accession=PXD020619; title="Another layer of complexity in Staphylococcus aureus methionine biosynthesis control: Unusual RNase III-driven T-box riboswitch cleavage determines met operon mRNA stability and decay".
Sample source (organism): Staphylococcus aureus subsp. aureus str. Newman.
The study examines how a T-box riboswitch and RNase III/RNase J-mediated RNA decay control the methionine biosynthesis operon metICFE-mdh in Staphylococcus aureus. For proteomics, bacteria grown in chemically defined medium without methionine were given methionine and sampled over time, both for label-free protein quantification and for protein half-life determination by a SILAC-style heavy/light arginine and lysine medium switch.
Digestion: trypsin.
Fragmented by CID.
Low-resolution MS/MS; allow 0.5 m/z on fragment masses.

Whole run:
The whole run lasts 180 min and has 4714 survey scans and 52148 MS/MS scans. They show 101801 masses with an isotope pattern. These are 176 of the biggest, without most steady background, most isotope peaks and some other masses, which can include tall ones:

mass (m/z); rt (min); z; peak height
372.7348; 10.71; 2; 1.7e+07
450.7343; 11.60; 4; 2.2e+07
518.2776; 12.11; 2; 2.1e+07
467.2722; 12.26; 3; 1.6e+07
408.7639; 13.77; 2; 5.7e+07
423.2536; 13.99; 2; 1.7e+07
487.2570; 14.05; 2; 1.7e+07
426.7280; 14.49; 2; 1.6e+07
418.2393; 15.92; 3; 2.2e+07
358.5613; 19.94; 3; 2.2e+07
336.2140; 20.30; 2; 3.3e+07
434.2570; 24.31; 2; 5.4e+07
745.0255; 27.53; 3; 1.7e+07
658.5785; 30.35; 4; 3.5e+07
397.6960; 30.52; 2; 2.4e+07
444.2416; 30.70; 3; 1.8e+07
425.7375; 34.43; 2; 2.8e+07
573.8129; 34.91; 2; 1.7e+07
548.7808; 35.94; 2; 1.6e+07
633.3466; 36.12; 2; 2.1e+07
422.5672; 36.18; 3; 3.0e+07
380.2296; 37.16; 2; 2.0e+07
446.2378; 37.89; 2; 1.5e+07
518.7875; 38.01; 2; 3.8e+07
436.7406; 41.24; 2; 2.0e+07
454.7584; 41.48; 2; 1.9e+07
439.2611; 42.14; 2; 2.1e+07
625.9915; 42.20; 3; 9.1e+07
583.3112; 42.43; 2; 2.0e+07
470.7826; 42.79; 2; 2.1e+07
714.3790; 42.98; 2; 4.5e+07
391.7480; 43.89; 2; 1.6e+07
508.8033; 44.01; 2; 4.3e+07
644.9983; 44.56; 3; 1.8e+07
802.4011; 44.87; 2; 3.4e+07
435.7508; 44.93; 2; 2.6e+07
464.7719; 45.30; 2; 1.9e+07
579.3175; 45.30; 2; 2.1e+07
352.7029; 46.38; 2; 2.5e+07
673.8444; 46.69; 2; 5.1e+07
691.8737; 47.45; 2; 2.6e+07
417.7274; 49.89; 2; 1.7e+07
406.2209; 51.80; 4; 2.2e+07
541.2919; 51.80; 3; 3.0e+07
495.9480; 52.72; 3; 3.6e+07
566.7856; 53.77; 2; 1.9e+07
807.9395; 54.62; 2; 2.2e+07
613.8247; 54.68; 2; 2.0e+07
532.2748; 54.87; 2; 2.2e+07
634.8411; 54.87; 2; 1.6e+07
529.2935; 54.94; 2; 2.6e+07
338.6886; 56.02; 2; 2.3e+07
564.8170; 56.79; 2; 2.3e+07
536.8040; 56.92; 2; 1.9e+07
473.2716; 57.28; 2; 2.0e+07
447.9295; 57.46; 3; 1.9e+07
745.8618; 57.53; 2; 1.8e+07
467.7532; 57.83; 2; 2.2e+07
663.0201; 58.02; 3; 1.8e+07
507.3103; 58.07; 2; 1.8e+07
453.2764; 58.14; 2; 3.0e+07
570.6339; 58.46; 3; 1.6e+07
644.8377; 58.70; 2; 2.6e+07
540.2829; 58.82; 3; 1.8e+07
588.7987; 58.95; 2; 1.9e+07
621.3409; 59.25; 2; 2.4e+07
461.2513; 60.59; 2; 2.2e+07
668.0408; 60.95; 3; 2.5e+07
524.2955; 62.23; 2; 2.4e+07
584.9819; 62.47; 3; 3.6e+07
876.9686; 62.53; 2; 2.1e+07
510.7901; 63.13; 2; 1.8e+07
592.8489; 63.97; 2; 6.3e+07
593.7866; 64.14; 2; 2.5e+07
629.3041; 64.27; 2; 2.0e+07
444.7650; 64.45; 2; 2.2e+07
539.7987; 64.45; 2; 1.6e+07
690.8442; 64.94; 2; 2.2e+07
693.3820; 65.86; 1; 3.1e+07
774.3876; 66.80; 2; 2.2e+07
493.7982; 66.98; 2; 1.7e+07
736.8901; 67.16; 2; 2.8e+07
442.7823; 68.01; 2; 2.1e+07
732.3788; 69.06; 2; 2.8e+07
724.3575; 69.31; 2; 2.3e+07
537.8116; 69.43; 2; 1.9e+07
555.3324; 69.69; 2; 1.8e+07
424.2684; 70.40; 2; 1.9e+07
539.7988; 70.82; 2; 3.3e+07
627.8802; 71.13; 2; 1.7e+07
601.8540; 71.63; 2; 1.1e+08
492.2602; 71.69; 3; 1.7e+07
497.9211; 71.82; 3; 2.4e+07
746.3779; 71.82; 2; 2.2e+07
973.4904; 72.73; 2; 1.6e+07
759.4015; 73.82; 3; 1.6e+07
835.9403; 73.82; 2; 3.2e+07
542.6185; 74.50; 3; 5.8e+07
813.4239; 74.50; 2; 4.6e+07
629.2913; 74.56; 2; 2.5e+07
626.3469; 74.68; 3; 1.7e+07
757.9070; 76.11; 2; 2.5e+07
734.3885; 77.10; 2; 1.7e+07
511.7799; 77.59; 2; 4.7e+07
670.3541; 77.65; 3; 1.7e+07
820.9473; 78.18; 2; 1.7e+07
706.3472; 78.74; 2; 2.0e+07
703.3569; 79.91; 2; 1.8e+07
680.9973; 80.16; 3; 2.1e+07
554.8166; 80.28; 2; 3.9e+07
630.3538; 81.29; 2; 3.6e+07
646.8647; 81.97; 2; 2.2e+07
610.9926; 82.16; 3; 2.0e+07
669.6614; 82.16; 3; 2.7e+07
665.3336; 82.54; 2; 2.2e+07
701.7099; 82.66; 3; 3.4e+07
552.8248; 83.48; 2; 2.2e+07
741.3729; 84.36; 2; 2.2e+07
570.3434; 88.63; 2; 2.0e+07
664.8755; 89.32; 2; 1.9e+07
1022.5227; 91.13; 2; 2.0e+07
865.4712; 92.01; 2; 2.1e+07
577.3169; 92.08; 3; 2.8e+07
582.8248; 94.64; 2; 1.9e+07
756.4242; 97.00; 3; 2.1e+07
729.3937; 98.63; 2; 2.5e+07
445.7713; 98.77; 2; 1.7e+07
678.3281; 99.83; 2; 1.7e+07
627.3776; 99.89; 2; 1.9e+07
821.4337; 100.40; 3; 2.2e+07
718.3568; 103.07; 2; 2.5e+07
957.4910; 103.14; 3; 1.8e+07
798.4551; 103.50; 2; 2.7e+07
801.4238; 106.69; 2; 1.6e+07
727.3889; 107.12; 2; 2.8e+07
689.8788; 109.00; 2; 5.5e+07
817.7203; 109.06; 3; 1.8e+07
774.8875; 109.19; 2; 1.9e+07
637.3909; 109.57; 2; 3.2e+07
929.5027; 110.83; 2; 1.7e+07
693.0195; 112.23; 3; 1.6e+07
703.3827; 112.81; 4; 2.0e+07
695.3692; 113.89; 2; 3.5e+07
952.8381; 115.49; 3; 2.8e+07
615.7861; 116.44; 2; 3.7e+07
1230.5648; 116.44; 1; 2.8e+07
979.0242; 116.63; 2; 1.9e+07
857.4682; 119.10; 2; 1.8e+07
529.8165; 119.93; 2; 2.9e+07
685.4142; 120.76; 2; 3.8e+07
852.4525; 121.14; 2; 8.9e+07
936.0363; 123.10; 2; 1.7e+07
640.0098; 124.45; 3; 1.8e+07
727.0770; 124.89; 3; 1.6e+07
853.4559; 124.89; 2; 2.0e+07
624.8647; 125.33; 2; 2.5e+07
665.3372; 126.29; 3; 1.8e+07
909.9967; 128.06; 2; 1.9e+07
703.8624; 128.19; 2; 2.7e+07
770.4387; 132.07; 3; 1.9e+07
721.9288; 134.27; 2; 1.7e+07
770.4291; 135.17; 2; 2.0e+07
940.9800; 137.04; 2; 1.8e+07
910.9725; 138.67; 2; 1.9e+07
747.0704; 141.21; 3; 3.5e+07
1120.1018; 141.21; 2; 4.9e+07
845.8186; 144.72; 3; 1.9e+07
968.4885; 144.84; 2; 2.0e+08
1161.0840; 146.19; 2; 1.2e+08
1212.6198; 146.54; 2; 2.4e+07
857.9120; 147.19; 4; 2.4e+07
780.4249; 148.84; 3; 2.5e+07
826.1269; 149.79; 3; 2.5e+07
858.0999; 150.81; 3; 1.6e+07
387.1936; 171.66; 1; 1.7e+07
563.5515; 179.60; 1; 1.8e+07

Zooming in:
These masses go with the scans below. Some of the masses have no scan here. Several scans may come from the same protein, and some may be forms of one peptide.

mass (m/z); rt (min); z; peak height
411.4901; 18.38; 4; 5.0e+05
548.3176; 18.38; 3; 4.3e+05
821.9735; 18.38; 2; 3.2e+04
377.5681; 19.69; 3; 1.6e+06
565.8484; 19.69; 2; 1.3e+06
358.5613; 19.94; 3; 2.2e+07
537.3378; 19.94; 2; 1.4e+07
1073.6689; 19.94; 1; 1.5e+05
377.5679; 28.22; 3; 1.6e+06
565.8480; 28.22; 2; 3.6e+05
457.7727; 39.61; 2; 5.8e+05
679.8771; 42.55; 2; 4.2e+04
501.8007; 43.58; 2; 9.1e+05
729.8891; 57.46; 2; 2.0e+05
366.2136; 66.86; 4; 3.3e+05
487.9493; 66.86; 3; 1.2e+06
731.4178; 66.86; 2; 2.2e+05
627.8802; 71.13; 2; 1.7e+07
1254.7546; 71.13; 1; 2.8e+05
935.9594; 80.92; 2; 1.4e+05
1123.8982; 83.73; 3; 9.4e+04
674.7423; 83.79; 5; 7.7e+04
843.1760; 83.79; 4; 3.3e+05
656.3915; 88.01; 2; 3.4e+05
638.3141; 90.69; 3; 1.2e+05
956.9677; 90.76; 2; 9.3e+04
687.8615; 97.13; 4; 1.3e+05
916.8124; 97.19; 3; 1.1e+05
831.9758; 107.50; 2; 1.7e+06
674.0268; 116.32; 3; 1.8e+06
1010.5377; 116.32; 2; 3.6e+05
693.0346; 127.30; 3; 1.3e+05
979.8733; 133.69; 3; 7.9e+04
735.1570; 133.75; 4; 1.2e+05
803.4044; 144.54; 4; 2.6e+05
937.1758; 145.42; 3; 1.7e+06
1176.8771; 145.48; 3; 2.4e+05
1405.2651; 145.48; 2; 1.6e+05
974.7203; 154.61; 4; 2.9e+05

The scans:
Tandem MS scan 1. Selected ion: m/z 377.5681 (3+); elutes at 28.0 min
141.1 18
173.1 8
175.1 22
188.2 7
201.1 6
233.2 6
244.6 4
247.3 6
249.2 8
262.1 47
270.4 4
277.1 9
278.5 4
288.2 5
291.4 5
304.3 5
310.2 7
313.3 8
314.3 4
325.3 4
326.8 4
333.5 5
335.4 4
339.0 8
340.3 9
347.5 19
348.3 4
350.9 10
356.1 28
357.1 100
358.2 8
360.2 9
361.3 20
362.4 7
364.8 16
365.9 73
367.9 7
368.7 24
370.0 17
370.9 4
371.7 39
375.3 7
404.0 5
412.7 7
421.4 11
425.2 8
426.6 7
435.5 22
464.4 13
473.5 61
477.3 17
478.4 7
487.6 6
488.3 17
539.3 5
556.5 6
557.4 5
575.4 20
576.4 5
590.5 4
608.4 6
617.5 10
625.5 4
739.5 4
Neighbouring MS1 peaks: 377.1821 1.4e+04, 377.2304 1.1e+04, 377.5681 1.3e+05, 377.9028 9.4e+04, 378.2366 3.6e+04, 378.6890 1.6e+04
Assignment: [+57.0215]-KKIESLLSR (confidence 65%); K[+57.0215]KIESLLSR (confidence 20%); KK[+57.0215]IESLLSR (confidence 5%)
Protein: Transcriptional regulator SarA (sarA, A6QES8)
Interpreted peaks, assuming the first: 473.5 is y8++; 262.1 is y2; 371.7 is precursor-H2O+++; 175.1 is y1; 435.5 is b7++; 575.4 is y5; 488.3 is y4; 464.4 is y8-H2O++; 375.3 is y3; 556.5 is b4; 576.4 is y5 13C; 288.2 is y5++

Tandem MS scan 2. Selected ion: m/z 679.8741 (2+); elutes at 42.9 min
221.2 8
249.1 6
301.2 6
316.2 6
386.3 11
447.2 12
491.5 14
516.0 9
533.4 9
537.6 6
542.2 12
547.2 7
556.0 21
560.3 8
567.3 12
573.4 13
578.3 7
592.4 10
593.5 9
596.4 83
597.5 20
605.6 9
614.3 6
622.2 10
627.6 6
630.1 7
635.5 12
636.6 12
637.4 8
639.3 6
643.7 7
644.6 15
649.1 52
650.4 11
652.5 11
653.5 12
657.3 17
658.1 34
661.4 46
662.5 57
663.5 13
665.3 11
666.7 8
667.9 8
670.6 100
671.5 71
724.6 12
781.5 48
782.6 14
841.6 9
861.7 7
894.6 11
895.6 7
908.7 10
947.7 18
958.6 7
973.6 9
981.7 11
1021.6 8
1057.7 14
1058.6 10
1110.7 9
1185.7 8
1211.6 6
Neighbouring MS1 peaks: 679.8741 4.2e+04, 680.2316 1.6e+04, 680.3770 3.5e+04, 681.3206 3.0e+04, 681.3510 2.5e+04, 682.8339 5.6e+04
Assignment: TFESIGKPLPNR (confidence 99%)
Protein: Dihydrofolate reductase (folA, P0A017)
Interpreted peaks: 670.6 is precursor-H2O++; 596.4 is y5; 781.5 is y7; 556.0 is y10++; 597.5 is y5 13C; 782.6 is y7 13C; 491.5 is y9++; 447.2 is b4-H2O; 724.6 is y6; 635.5 is b6; 894.6 is y8; 981.7 is y9; 386.3 is y3; 973.6 is b9; 1110.7 is y10; 560.3 is b5-H2O; 221.2 is a2; 895.6 is y8 13C; 249.1 is b2

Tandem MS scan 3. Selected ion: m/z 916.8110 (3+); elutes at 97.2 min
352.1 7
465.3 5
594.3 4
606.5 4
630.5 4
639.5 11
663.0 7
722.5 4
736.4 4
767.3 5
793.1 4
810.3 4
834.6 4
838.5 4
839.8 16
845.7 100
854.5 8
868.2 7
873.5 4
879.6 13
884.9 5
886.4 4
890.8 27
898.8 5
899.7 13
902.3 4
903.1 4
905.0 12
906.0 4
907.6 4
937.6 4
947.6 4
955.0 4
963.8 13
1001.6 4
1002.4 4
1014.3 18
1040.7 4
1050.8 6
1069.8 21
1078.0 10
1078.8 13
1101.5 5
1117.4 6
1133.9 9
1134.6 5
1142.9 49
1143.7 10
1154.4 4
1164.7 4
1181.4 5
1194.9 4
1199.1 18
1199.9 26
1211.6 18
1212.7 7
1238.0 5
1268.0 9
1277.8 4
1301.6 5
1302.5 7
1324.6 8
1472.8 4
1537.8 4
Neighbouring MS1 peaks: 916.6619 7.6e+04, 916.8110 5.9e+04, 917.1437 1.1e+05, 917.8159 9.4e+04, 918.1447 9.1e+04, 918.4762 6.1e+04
Assignment: LTHLEQTNINLFIGNWSNHQLQK (confidence 99%)
Protein: Staphostatin B (sspC, Q99V47)
Interpreted peaks: 845.7 is y21+++; 1142.9 is y19++; 1199.1 is y20++; 1014.3 is y17++; 1211.6 is y10; 839.8 is y21-H2O+++ or y21-NH3+++; 879.6 is y22+++; 963.8 is y16++; 639.5 is b11++; 1078.0 is y18++; 1133.9 is y19-H2O++ or y19-NH3++; 1268.0 is y21++; 854.5 is y7; 1324.6 is y11; 1212.7 is y10 13C; 352.1 is b3; 663.0 is y11++; 1301.6 is b22++; 767.3 is y6; 465.3 is b4; 1277.8 is b11; 1537.8 is b13; 606.5 is y10++; 937.6 is b8; 722.5 is b6; 1164.7 is b10; 736.4 is y12++; 1154.4 is y9; 594.3 is b5; 793.1 is y13++

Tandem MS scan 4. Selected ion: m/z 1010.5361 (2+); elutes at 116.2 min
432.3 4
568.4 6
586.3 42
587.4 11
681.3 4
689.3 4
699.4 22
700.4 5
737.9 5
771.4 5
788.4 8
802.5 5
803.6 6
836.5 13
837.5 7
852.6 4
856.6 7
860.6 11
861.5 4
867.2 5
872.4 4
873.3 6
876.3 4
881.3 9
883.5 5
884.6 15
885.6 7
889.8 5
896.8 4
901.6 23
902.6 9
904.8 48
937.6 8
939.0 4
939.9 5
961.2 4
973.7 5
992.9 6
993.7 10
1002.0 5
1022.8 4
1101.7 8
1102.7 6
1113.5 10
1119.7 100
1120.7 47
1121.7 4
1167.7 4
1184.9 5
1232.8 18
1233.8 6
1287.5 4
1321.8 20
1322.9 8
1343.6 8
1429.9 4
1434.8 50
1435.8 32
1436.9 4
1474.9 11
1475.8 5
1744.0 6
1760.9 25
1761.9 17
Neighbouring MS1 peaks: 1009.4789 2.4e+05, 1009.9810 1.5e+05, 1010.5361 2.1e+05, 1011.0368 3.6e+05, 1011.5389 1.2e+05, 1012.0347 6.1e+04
Assignment: VIGFENQLPWHLPNDLK (confidence 99%)
Protein: Dihydrofolate reductase (folA, P0A017)
Interpreted peaks: 1119.7 is y9; 1434.8 is b12; 904.8 is y15++; 1120.7 is y9 13C; 586.3 is y5; 1435.8 is b12 13C; 1760.9 is b15; 901.6 is b8; 699.4 is y6; 1321.8 is b11; 1232.8 is y10; 1761.9 is b15 13C; 884.6 is b8-NH3; 836.5 is y7; 1474.9 is y12; 587.4 is y5 13C; 881.3 is b15++; 902.6 is b8 13C; 937.6 is b16++; 1322.9 is b11 13C; 788.4 is b7; 1101.7 is y9-H2O; 885.6 is b8-NH3 13C; 837.5 is y7 13C; 568.4 is y5-H2O; 1233.8 is y10 13C; 1744.0 is b15-NH3; 737.9 is y12++; 771.4 is b7-NH3; 802.5 is y13++; 1475.8 is y12 13C; 700.4 is y6 13C; 883.5 is b8-H2O; 961.2 is y16++; 1022.8 is y8; 1167.7 is b10-NH3

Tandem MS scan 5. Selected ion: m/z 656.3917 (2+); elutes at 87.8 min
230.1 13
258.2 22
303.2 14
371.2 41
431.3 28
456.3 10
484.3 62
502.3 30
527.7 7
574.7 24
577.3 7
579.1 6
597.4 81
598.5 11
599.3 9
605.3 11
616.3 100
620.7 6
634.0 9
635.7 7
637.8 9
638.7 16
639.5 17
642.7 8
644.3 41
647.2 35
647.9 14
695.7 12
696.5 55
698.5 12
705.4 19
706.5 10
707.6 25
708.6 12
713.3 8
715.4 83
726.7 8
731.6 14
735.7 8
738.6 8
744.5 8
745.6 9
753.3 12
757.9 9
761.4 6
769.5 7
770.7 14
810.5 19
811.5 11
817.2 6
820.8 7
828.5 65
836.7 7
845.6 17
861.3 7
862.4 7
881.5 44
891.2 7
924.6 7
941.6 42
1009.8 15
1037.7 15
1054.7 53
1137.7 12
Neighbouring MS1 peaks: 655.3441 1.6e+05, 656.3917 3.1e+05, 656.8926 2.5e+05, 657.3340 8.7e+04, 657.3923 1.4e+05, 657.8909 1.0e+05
Assignment: [+57.0215]-TVLILVNAQQR (confidence 90%)
Protein: Transcriptional regulator SarA (sarA, A6QES8)
Interpreted peaks: 616.3 is y5; 715.4 is y6; 597.4 is b5; 828.5 is y7; 484.3 is b4; 696.5 is b6; 1054.7 is y9; 881.5 is b8; 941.6 is y8; 371.2 is b3; 647.2 is precursor-H2O++; 502.3 is y4; 431.3 is y3; 258.2 is b2; 810.5 is b7; 1009.8 is b9; 303.2 is y2; 230.1 is a2; 1137.7 is b10; 598.5 is b5 13C; 456.3 is a4; 924.6 is y8-NH3

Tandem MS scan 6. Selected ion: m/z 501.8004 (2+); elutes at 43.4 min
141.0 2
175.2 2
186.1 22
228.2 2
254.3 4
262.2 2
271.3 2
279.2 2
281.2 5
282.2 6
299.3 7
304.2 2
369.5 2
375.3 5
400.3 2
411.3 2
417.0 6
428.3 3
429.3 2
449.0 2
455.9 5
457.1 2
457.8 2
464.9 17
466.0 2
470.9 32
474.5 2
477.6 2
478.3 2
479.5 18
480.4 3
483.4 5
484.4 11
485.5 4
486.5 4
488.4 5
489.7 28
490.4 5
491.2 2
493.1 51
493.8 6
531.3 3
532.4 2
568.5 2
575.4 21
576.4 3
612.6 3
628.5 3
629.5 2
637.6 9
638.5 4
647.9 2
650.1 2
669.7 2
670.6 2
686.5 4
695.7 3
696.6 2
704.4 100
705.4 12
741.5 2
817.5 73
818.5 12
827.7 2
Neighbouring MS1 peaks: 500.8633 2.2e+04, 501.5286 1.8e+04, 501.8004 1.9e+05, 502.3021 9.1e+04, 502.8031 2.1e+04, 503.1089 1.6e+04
Assignment: K[+57.0215]IESLLSR (confidence 50%); [+57.0215]-KIESLLSR (confidence 40%)
Protein: Transcriptional regulator SarA (sarA, A6QES8)
Interpreted peaks, assuming the first: 704.4 is y6; 817.5 is y7; 493.1 is precursor-H2O++; 575.4 is y5; 705.4 is y6 13C; 818.5 is y7 13C; 299.3 is b2; 282.2 is b2-NH3; 375.3 is y3; 281.2 is b2-H2O; 488.4 is y4; 686.5 is y6-H2O; 628.5 is b5; 428.3 is b3; 576.4 is y5 13C; 262.2 is y2; 175.2 is y1; 741.5 is b6; 629.5 is b5 13C; 411.3 is b3-NH3

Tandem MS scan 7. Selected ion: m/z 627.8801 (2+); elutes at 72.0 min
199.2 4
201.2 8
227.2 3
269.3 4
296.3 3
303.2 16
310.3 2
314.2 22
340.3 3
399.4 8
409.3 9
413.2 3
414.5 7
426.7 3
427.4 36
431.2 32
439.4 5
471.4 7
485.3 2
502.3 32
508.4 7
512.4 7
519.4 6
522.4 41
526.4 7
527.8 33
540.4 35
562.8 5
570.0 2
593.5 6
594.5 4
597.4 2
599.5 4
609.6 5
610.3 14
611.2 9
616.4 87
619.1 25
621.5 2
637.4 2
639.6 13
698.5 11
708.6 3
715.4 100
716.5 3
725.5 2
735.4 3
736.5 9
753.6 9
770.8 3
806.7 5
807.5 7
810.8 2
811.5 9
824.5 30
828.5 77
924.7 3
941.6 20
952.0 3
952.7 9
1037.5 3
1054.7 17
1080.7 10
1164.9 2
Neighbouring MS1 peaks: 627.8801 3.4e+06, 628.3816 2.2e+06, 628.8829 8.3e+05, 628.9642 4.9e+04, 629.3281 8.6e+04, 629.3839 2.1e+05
Compared with scan 5, the neutral mass is about 57.02 Da lighter. The peaks in common include scan 5's y2, y3, y4, y5, y6, y7, y8 and y9. Moved by the same mass: that scan's b2 to 201.2, b3 to 314.2, b4 to 427.4, b5 to 540.4, b6 to 639.6.
Assignment: TVLILVNAQQR (confidence 99%)
Protein: Transcriptional regulator SarA (sarA, A6QES8)
Interpreted peaks: 715.4 is y6; 616.4 is y5; 828.5 is y7; 522.4 is b5-H2O; 427.4 is b4; 540.4 is b5; 527.8 is y9++; 502.3 is y4; 431.2 is y3; 824.5 is b8; 619.1 is precursor-H2O++; 314.2 is b3; 941.6 is y8; 1054.7 is y9; 303.2 is y2; 639.6 is b6; 698.5 is y6-NH3; 1080.7 is b10; 409.3 is b4-H2O; 811.5 is y7-NH3; 952.7 is b9; 753.6 is b7; 736.5 is b7-NH3; 201.2 is b2; 399.4 is a4; 807.5 is b8-NH3; 471.4 is y8++; 512.4 is a5; 806.7 is b8-H2O; 296.3 is b3-H2O; 735.4 is b7-H2O; 716.5 is y6 13C; 413.2 is y3-H2O; 725.5 is a7; 621.5 is b6-H2O; 485.3 is y4-NH3

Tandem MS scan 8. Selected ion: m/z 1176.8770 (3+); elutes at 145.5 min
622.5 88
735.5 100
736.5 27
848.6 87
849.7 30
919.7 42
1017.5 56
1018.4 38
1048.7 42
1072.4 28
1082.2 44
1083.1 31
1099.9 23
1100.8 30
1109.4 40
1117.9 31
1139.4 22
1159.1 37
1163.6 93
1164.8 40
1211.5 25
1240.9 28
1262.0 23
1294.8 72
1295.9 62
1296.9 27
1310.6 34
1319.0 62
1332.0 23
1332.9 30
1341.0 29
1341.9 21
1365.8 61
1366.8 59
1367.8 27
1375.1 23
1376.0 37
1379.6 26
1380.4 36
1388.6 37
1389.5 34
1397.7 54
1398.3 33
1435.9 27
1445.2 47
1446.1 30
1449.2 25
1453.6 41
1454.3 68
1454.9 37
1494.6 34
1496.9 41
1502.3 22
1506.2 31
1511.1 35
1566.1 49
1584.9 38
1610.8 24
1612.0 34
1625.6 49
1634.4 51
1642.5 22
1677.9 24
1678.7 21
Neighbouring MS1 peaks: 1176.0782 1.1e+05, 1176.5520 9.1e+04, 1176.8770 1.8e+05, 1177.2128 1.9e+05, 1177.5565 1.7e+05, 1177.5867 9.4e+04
Assignment: TETWNFINTGSKDPYYN[+0.9840]MAMDEALLNFVSR (confidence 70%); TETWNFIN[+0.9840]TGSKDPYYNMAMDEALLNFVSR (confidence 5%)
Protein: Octanoyltransferase LipM (lipM, A0A0H3K8B7), if the peptide is right
Interpreted peaks, assuming the first: 735.5 is y6; 1163.6 is y10; 622.5 is y5; 848.6 is y7; 1294.8 is y11; 1454.3 is b25++; 1295.9 is y11 13C; 1365.8 is y12; 1366.8 is y12 13C; 1397.7 is b24++; 1634.4 is b28++; 919.7 is y8; 1048.7 is y9; 1496.9 is y13; 1584.9 is b27++; 1376.0 is y24++; 1612.0 is y14; 1506.2 is y26++; 849.7 is y7 13C; 1341.0 is b23++; 1240.9 is b21++; 736.5 is y6 13C; 1211.5 is y21++; 1449.2 is y25++; 1677.9 is b29++; 1262.0 is y22++; 1502.3 is b26-H2O++

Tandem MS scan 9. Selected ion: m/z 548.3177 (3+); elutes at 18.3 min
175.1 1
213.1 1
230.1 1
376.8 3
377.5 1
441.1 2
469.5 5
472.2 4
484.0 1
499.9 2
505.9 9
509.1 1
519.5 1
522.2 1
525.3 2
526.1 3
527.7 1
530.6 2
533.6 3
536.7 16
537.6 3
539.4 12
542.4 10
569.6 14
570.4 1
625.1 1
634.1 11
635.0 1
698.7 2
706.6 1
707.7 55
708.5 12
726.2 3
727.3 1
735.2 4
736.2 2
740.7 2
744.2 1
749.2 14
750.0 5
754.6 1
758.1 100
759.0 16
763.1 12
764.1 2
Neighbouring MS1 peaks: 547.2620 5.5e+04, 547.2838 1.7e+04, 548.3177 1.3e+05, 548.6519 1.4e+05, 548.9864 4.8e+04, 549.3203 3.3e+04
Assignment: KTFESIGKPLPNRR (confidence 99%)
Protein: Dihydrofolate reductase (folA, P0A017)
Interpreted peaks: 758.1 is y13++; 707.7 is y12++; 749.2 is y13-NH3++ or y13-H2O++; 569.6 is y10++; 763.1 is b7; 634.1 is y11++; 505.9 is b4; 526.1 is y9++; 764.1 is b7 13C

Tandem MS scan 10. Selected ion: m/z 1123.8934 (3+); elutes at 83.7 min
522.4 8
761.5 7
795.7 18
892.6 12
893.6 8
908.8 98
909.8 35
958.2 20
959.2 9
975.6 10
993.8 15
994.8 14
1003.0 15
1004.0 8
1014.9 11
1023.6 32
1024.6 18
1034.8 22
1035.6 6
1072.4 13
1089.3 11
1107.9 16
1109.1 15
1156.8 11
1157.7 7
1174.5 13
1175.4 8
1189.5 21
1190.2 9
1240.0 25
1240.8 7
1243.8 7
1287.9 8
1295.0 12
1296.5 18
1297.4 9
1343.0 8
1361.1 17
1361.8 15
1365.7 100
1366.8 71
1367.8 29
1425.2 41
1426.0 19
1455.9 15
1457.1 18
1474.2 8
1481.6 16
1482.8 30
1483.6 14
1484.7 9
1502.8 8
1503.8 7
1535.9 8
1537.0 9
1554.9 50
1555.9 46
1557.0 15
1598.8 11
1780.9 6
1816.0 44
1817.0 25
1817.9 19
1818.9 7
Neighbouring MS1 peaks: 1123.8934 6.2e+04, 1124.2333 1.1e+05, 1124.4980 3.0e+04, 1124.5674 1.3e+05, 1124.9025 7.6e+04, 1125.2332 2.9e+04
Assignment: GVLHDKELTYSVIVPESHPNMPSTVTEAYR (confidence 99%)
Protein: Octanoyltransferase LipM (lipM, A0A0H3K8B7)
Interpreted peaks: 1365.7 is y12; 908.8 is y16++; 1366.8 is y12 13C; 1554.9 is b14; 1555.9 is b14 13C; 1816.0 is y16; 1023.6 is y9; 1240.0 is y22++; 1817.0 is y16 13C; 1189.5 is y21++; 958.2 is y17++; 795.7 is y14++; 1024.6 is y9 13C; 1296.5 is y23++; 1361.1 is y24++; 1481.6 is b27++; 1107.9 is y20++; 1003.0 is b18++; 1455.9 is b13; 993.8 is b9; 1174.5 is b21++; 892.6 is b8; 1156.8 is b10; 1014.9 is y18++; 975.6 is b9-H2O; 1537.0 is b14-H2O; 522.4 is b5; 1343.0 is b12; 1502.8 is y13; 893.6 is b8 13C; 1503.8 is y13 13C; 761.5 is b7-H2O; 1243.8 is b11; 1157.7 is b10 13C; 1780.9 is b16

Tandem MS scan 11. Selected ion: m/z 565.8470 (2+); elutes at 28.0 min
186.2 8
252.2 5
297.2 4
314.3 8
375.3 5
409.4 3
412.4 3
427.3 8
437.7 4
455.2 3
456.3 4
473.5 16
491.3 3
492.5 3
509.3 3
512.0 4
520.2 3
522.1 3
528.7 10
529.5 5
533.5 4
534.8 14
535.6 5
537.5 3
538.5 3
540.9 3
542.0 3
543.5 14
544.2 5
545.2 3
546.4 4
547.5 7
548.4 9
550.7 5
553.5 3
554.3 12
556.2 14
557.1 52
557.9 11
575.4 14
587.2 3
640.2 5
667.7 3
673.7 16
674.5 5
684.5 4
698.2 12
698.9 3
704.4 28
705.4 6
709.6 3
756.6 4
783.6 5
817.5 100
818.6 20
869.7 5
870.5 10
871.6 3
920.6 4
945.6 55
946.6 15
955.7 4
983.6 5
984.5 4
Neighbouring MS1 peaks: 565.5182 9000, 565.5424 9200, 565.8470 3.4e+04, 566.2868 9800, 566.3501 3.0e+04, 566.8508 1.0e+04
Assignment: K[+57.0215]KIESLLSR (confidence 45%); [+57.0215]-KKIESLLSR (confidence 40%)
Protein: Transcriptional regulator SarA (sarA, A6QES8)
Interpreted peaks, assuming the first: 817.5 is y7; 945.6 is y8; 557.1 is precursor-H2O++; 704.4 is y6; 818.6 is y7 13C; 473.5 is y8++; 946.6 is y8 13C; 575.4 is y5; 427.3 is b3; 314.3 is b2; 705.4 is y6 13C; 869.7 is b7; 375.3 is y3; 756.6 is b6; 297.2 is b2-NH3

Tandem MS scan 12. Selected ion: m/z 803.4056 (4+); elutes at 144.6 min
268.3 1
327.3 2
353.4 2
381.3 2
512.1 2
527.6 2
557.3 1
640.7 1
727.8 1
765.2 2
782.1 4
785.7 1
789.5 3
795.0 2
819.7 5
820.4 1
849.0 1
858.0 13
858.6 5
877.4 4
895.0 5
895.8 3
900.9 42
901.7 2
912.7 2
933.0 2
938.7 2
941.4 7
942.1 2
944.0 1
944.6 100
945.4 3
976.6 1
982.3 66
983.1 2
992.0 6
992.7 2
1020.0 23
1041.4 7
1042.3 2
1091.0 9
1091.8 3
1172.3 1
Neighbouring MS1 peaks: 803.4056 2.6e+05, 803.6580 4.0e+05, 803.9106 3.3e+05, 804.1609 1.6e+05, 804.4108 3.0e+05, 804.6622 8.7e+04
Assignment: GPLLMQDIYFLEQMSQFDREVIPERR (confidence 90%)
Interpreted peaks: 944.6 is y22+++; 982.3 is y23+++; 900.9 is y21+++; 1020.0 is y24+++; 858.0 is y20+++; 1091.0 is y17++; 819.7 is y19+++

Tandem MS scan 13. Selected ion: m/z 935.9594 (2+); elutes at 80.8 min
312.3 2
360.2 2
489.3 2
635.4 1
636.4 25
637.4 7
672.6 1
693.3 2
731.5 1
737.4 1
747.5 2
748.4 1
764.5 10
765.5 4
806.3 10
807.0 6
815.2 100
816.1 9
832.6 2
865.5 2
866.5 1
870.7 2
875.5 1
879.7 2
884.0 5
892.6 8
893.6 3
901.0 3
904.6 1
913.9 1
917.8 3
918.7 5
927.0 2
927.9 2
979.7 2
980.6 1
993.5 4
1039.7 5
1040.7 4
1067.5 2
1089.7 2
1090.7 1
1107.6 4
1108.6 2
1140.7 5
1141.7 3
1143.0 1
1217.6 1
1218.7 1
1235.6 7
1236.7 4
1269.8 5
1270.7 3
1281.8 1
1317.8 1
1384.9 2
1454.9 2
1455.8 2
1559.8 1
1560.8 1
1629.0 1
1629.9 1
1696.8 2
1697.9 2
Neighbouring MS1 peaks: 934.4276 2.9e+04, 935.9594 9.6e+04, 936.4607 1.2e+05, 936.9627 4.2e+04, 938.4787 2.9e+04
Assignment: LEPFDETFQQPNIHR (confidence 99%)
Protein: Uncharacterized protein (NWMN_2252, A0A0H3KIH3)
Interpreted peaks: 815.2 is y13++; 636.4 is y5; 764.5 is y6; 806.3 is y13-H2O++; 892.6 is y7; 1235.6 is b10; 637.4 is y5 13C; 1039.7 is y8; 1140.7 is y9; 1269.8 is y10; 1040.7 is y8 13C; 1236.7 is b10 13C; 1107.6 is b9; 765.5 is y6 13C; 893.6 is y7 13C; 1141.7 is y9 13C; 1270.7 is y10 13C; 1384.9 is y11; 1108.6 is b9 13C; 1559.8 is b13

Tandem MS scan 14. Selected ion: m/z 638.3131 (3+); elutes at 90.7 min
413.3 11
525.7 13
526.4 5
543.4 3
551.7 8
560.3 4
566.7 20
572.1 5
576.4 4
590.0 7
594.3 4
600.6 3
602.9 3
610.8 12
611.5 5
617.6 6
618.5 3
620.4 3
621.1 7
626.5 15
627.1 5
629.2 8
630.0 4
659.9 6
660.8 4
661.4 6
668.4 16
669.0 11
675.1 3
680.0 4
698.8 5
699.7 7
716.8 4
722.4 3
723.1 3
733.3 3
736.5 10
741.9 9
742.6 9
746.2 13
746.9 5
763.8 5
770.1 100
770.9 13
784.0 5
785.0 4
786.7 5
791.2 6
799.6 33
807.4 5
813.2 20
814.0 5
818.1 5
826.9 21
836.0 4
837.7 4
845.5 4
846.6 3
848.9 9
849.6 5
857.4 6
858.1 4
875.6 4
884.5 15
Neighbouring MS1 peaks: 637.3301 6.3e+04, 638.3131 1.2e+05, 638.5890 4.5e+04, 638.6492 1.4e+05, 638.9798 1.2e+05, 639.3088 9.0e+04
Assignment: ESVDFDGIKNFNETIGK (confidence 90%)
Protein: Uncharacterized protein (NWMN_2252, A0A0H3KIH3)
Interpreted peaks: 799.6 is y14++; 566.7 is y15+++; 668.4 is y12++; 525.7 is y9++; 610.8 is y11++; 413.3 is b4-H2O; 848.9 is y15++; 741.9 is y13++; 661.4 is y6

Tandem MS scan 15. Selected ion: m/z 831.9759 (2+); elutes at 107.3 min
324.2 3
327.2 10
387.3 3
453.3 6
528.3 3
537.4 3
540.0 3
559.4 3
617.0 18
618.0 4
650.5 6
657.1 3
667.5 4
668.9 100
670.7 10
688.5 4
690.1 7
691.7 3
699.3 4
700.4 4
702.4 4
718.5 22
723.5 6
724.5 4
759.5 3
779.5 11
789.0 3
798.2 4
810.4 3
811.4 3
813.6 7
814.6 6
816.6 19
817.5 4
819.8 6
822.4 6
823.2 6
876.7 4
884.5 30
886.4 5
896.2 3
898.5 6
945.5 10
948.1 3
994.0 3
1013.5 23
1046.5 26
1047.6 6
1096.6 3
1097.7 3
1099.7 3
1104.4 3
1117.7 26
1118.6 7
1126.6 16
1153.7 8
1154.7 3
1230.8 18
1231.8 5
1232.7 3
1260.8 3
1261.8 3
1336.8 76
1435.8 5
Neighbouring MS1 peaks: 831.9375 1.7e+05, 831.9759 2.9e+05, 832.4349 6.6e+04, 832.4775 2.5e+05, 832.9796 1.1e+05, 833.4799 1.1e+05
Assignment: no confident match

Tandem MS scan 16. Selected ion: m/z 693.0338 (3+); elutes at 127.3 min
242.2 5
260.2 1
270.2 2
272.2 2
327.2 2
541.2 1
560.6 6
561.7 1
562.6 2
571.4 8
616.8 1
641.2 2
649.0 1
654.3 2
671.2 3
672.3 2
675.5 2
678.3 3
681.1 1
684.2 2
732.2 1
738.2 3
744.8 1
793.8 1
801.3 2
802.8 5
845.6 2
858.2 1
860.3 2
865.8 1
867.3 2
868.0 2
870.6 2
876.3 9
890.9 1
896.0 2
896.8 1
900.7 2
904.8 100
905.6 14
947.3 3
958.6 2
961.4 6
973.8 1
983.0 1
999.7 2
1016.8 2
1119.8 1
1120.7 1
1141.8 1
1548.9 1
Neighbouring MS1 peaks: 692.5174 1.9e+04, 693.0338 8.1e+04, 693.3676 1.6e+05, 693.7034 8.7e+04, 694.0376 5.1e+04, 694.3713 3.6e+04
Against scan 4, the neutral mass is about 57.02 Da heavier. Recurring here: that scan's y12++, y13++, y15++ and y16++. Moved by the same mass: scan 4's b8 to 958.6.
Assignment: [+57.0215]-VIGFENQLPWHLPNDLK (confidence 85%)
Protein: Dihydrofolate reductase (folA, P0A017)
Interpreted peaks: 904.8 is y15++; 876.3 is y14++; 961.4 is y16++; 560.6 is y9++; 802.8 is y13++; 738.2 is y12++; 958.6 is b8

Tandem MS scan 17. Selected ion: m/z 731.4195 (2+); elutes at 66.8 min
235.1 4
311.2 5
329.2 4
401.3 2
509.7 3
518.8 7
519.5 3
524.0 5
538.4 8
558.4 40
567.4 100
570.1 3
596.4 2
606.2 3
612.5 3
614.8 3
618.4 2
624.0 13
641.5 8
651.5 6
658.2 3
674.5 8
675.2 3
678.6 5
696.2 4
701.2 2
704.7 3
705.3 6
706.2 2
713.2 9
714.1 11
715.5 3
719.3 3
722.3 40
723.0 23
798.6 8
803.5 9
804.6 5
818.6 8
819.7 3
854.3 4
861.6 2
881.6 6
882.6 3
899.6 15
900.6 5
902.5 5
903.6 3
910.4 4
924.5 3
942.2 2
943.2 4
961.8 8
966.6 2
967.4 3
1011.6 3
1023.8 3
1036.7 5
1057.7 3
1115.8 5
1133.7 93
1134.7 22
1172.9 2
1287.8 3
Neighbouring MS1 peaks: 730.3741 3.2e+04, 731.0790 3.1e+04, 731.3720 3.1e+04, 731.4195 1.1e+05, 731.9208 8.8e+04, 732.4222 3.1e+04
Assignment: NTIPHTFLHLIR (confidence 99%)
Protein: Dihydrofolate reductase (folA, P0A017)
Interpreted peaks: 567.4 is y9++; 1133.7 is y9; 722.3 is precursor-H2O++; 558.4 is y9-H2O++; 1134.7 is y9 13C; 899.6 is y7; 624.0 is y10++; 798.6 is y6; 538.4 is y4; 674.5 is y11++; 518.8 is y8++; 651.5 is y5; 881.6 is y7-H2O; 311.2 is b3-H2O; 900.6 is y7 13C; 1036.7 is y8; 329.2 is b3; 1287.8 is b11; 924.5 is b8; 401.3 is y3

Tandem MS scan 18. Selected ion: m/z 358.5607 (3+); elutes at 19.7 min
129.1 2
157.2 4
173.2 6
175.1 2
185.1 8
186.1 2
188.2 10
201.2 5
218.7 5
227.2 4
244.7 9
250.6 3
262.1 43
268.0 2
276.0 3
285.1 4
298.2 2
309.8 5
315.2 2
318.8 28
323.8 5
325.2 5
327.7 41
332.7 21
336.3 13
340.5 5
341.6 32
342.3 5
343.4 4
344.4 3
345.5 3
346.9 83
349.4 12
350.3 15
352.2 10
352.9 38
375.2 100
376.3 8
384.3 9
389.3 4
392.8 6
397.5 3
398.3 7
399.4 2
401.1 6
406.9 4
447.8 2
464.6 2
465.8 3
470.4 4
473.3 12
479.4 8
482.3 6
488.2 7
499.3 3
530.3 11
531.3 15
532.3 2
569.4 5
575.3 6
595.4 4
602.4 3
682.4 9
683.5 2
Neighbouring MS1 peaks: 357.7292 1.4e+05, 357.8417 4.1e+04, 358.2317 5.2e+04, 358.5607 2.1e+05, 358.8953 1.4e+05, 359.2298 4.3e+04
Assignment: KKIESLLSR (confidence 99%)
Protein: Transcriptional regulator SarA (sarA, A6QES8)
Interpreted peaks: 375.2 is y3; 262.1 is y2; 350.3 is b6++; 473.3 is y8++; 352.2 is b3-H2O; 188.2 is y3++; 682.4 is b6-NH3; 244.7 is y4++; 376.3 is y3 13C; 488.2 is y4; 575.3 is y5; 342.3 is a3; 499.3 is b4; 175.1 is y1; 683.5 is b6-NH3 13C

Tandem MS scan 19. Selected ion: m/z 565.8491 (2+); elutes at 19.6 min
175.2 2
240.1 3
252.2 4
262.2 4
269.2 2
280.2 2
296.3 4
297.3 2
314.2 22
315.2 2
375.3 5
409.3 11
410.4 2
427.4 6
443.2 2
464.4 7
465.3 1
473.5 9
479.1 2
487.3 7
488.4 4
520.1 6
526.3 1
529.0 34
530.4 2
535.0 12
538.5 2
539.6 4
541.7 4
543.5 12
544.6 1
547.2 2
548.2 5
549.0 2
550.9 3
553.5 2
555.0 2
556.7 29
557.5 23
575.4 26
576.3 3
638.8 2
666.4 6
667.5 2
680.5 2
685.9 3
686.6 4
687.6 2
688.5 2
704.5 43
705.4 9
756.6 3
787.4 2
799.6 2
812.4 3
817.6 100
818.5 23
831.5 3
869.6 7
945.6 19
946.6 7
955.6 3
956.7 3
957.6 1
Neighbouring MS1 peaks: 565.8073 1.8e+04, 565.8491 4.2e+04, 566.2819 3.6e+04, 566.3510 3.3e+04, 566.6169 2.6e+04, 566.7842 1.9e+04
Compared with scan 18, this peptide measures about 57.02 Da heavier. Recurring here: that scan's y1, y2, y3, y5 and y8++.
Assignment: [+57.0215]-KKIESLLSR (confidence 85%)
Protein: Transcriptional regulator SarA (sarA, A6QES8)
Interpreted peaks: 817.6 is y7; 704.5 is y6; 556.7 is precursor-H2O++; 575.4 is y5; 818.5 is y7 13C; 314.2 is b2; 945.6 is y8; 409.3 is b3-H2O; 473.5 is y8++; 705.4 is y6 13C; 869.6 is b7; 946.6 is y8 13C; 427.4 is b3; 375.3 is y3; 296.3 is b2-H2O; 262.2 is y2; 956.7 is b8; 576.3 is y5 13C; 756.6 is b6; 799.6 is y7-H2O; 175.2 is y1; 957.6 is b8 13C

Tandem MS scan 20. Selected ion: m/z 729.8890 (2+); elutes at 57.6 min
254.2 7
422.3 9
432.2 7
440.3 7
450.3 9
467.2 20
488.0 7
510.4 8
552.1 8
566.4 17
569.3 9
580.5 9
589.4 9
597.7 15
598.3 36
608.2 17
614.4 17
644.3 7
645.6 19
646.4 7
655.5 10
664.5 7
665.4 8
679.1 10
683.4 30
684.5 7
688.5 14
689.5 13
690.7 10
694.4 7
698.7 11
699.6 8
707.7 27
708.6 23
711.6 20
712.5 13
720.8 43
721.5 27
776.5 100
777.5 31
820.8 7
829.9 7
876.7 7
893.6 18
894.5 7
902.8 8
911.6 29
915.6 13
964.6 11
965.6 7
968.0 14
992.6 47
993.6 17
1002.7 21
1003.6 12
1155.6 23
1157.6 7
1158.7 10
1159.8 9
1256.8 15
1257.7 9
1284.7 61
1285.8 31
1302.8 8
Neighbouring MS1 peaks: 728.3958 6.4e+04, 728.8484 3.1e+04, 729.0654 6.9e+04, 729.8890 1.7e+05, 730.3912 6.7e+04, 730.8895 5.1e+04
Assignment: [-17.0265]-QGIGTSRPIVYER (confidence 99%)
Protein: Staphostatin B (sspC, Q99V47)
Interpreted peaks: 776.5 is y6; 1284.7 is b12; 992.6 is b10; 720.8 is precursor-H2O++; 1285.8 is b12 13C; 777.5 is y6 13C; 683.4 is b7; 1155.6 is b11; 467.2 is y3; 893.6 is b9; 993.6 is b10 13C; 566.4 is y4; 915.6 is y7-NH3; 964.6 is a10; 450.3 is y3-NH3; 589.4 is y10++; 422.3 is b5-H2O; 580.5 is y10-H2O++; 665.4 is b7-H2O; 440.3 is b5; 684.5 is b7 13C; 894.5 is b9 13C; 876.7 is b9-NH3; 254.2 is a3

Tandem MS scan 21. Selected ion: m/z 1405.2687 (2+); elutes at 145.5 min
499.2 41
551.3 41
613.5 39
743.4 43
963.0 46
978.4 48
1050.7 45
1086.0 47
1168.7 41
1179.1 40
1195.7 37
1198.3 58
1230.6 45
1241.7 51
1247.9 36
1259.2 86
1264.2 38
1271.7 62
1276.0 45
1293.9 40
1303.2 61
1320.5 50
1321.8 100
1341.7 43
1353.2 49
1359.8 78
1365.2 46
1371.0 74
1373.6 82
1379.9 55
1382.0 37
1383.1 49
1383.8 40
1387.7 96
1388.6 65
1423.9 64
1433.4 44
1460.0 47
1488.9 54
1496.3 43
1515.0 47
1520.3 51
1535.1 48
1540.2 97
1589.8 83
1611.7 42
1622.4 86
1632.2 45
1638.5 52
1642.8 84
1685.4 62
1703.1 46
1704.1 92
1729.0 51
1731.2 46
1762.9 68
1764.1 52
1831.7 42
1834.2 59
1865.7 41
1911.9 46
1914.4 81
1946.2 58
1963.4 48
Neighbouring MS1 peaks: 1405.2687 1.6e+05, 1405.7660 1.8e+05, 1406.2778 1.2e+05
Assignment: GLNIELKPLELTEAQLAEVEELTEK (confidence 90%)
Protein: Octanoyltransferase LipM (lipM, A0A0H3K8B7)
Interpreted peaks: 1321.8 is b12; 1589.8 is y14; 1359.8 is y12; 1762.9 is b16; 1834.2 is b17; 1488.9 is y13; 1320.5 is y23++; 1086.0 is y19++; 1703.1 is y15; 1831.7 is y16

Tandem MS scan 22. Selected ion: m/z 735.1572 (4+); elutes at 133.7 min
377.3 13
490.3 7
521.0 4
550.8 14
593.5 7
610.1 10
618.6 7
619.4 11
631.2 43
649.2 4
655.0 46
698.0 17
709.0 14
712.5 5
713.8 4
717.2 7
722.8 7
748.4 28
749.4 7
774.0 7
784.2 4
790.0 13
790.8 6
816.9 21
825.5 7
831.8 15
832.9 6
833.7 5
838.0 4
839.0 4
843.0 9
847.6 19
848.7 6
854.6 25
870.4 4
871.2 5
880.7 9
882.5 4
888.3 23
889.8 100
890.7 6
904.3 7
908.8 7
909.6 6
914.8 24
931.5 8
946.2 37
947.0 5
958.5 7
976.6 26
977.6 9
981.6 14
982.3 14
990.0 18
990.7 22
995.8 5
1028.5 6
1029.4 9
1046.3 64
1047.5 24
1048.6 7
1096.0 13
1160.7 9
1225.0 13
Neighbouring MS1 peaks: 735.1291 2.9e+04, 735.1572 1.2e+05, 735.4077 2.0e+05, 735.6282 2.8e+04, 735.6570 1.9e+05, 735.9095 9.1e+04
Assignment: KGLNIELKPLELTEAQLAEVEELTEK (confidence 99%)
Protein: Octanoyltransferase LipM (lipM, A0A0H3K8B7)
Interpreted peaks: 889.8 is b16++; 1046.3 is b19++; 655.0 is b18+++; 631.2 is b17+++; 946.2 is b17++; 748.4 is y6; 976.6 is y8; 854.6 is b23+++; 888.3 is b24+++; 847.6 is y7; 698.0 is b19+++; 550.8 is b15+++; 981.6 is b18++; 1096.0 is b20++; 1225.0 is b22++; 377.3 is y3; 790.0 is b14++; 619.4 is y5; 1160.7 is y10; 880.7 is b16-H2O++ or y23+++; 977.6 is y8 13C; 931.5 is b25+++ or y25-H2O+++; 825.5 is b15++; 958.5 is y8-H2O; 749.4 is y6 13C; 618.6 is b11++; 490.3 is y4; 848.7 is y7 13C

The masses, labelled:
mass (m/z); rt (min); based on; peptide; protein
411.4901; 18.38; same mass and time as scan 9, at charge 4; KTFESIGKPLPNRR; folA
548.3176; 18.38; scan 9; KTFESIGKPLPNRR; folA
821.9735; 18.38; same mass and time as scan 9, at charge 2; KTFESIGKPLPNRR; folA
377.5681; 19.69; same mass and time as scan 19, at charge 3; [+57.0215]-KKIESLLSR; sarA
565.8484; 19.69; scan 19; [+57.0215]-KKIESLLSR; sarA
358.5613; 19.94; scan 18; KKIESLLSR; sarA
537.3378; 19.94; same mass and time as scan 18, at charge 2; KKIESLLSR; sarA
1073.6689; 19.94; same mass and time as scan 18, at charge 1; KKIESLLSR; sarA
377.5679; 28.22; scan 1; [+57.0215]-KKIESLLSR (site uncertain); sarA
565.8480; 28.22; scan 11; K[+57.0215]KIESLLSR (site uncertain); sarA
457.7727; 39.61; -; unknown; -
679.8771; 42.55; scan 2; TFESIGKPLPNR; folA
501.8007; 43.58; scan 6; K[+57.0215]IESLLSR (site uncertain); sarA
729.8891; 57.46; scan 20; [-17.0265]-QGIGTSRPIVYER; sspC
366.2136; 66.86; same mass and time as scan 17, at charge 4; NTIPHTFLHLIR; folA
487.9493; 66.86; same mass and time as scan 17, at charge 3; NTIPHTFLHLIR; folA
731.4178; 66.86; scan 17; NTIPHTFLHLIR; folA
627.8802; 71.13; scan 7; TVLILVNAQQR; sarA
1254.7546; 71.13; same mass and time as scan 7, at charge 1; TVLILVNAQQR; sarA
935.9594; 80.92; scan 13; LEPFDETFQQPNIHR; Uncharacterized protein (A0A0H3KIH3)
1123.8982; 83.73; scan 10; GVLHDKELTYSVIVPESHPNMPSTVTEAYR; lipM
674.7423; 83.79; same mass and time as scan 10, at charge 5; GVLHDKELTYSVIVPESHPNMPSTVTEAYR; lipM
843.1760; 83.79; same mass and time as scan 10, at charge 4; GVLHDKELTYSVIVPESHPNMPSTVTEAYR; lipM
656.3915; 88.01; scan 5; [+57.0215]-TVLILVNAQQR; sarA
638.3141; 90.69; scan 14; ESVDFDGIKNFNETIGK; Uncharacterized protein (A0A0H3KIH3)
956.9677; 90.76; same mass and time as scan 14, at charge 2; ESVDFDGIKNFNETIGK; Uncharacterized protein (A0A0H3KIH3)
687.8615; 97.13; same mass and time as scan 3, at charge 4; LTHLEQTNINLFIGNWSNHQLQK; sspC
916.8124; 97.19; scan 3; LTHLEQTNINLFIGNWSNHQLQK; sspC
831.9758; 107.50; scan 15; unknown; -
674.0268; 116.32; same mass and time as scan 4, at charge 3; VIGFENQLPWHLPNDLK; folA
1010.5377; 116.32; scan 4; VIGFENQLPWHLPNDLK; folA
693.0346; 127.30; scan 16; [+57.0215]-VIGFENQLPWHLPNDLK; folA
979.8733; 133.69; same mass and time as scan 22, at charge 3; KGLNIELKPLELTEAQLAEVEELTEK; lipM
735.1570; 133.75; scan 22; KGLNIELKPLELTEAQLAEVEELTEK; lipM
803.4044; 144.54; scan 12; GPLLMQDIYFLEQMSQFDREVIPERR; -
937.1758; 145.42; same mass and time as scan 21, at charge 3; GLNIELKPLELTEAQLAEVEELTEK; lipM
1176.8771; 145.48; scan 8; TETWNFINTGSKDPYYN[+0.9840]MAMDEALLNFVSR (uncertain); lipM, if the peptide is right
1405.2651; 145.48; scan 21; GLNIELKPLELTEAQLAEVEELTEK; lipM
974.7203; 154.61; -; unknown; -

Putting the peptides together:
- Scans 1, 5, 6, 7, 11, 18 and 19: 3 peptides of Transcriptional regulator SarA (sarA, A6QES8). These scans cover residues 91-110 of its 124 residues.
- Scans 2, 4, 9, 16 and 17: 4 peptides of Dihydrofolate reductase (folA, P0A017). These scans cover residues 14-30, 46-59 and 146-157 of its 159 residues.
- Scans 3 and 20: 2 peptides of Staphostatin B (sspC, Q99V47). These scans cover residues 16-38 and 95-107 of its 109 residues.
- Scans 10, 21 and 22: 3 peptides of Octanoyltransferase LipM (lipM, A0A0H3K8B7). These scans cover residues 81-110 and 241-266 of its 276 residues. Scan 8 may belong here too.
- Scans 13 and 14: 2 peptides of Uncharacterized protein (NWMN_2252, A0A0H3KIH3). These scans cover residues 8-22 and 66-82 of its 212 residues.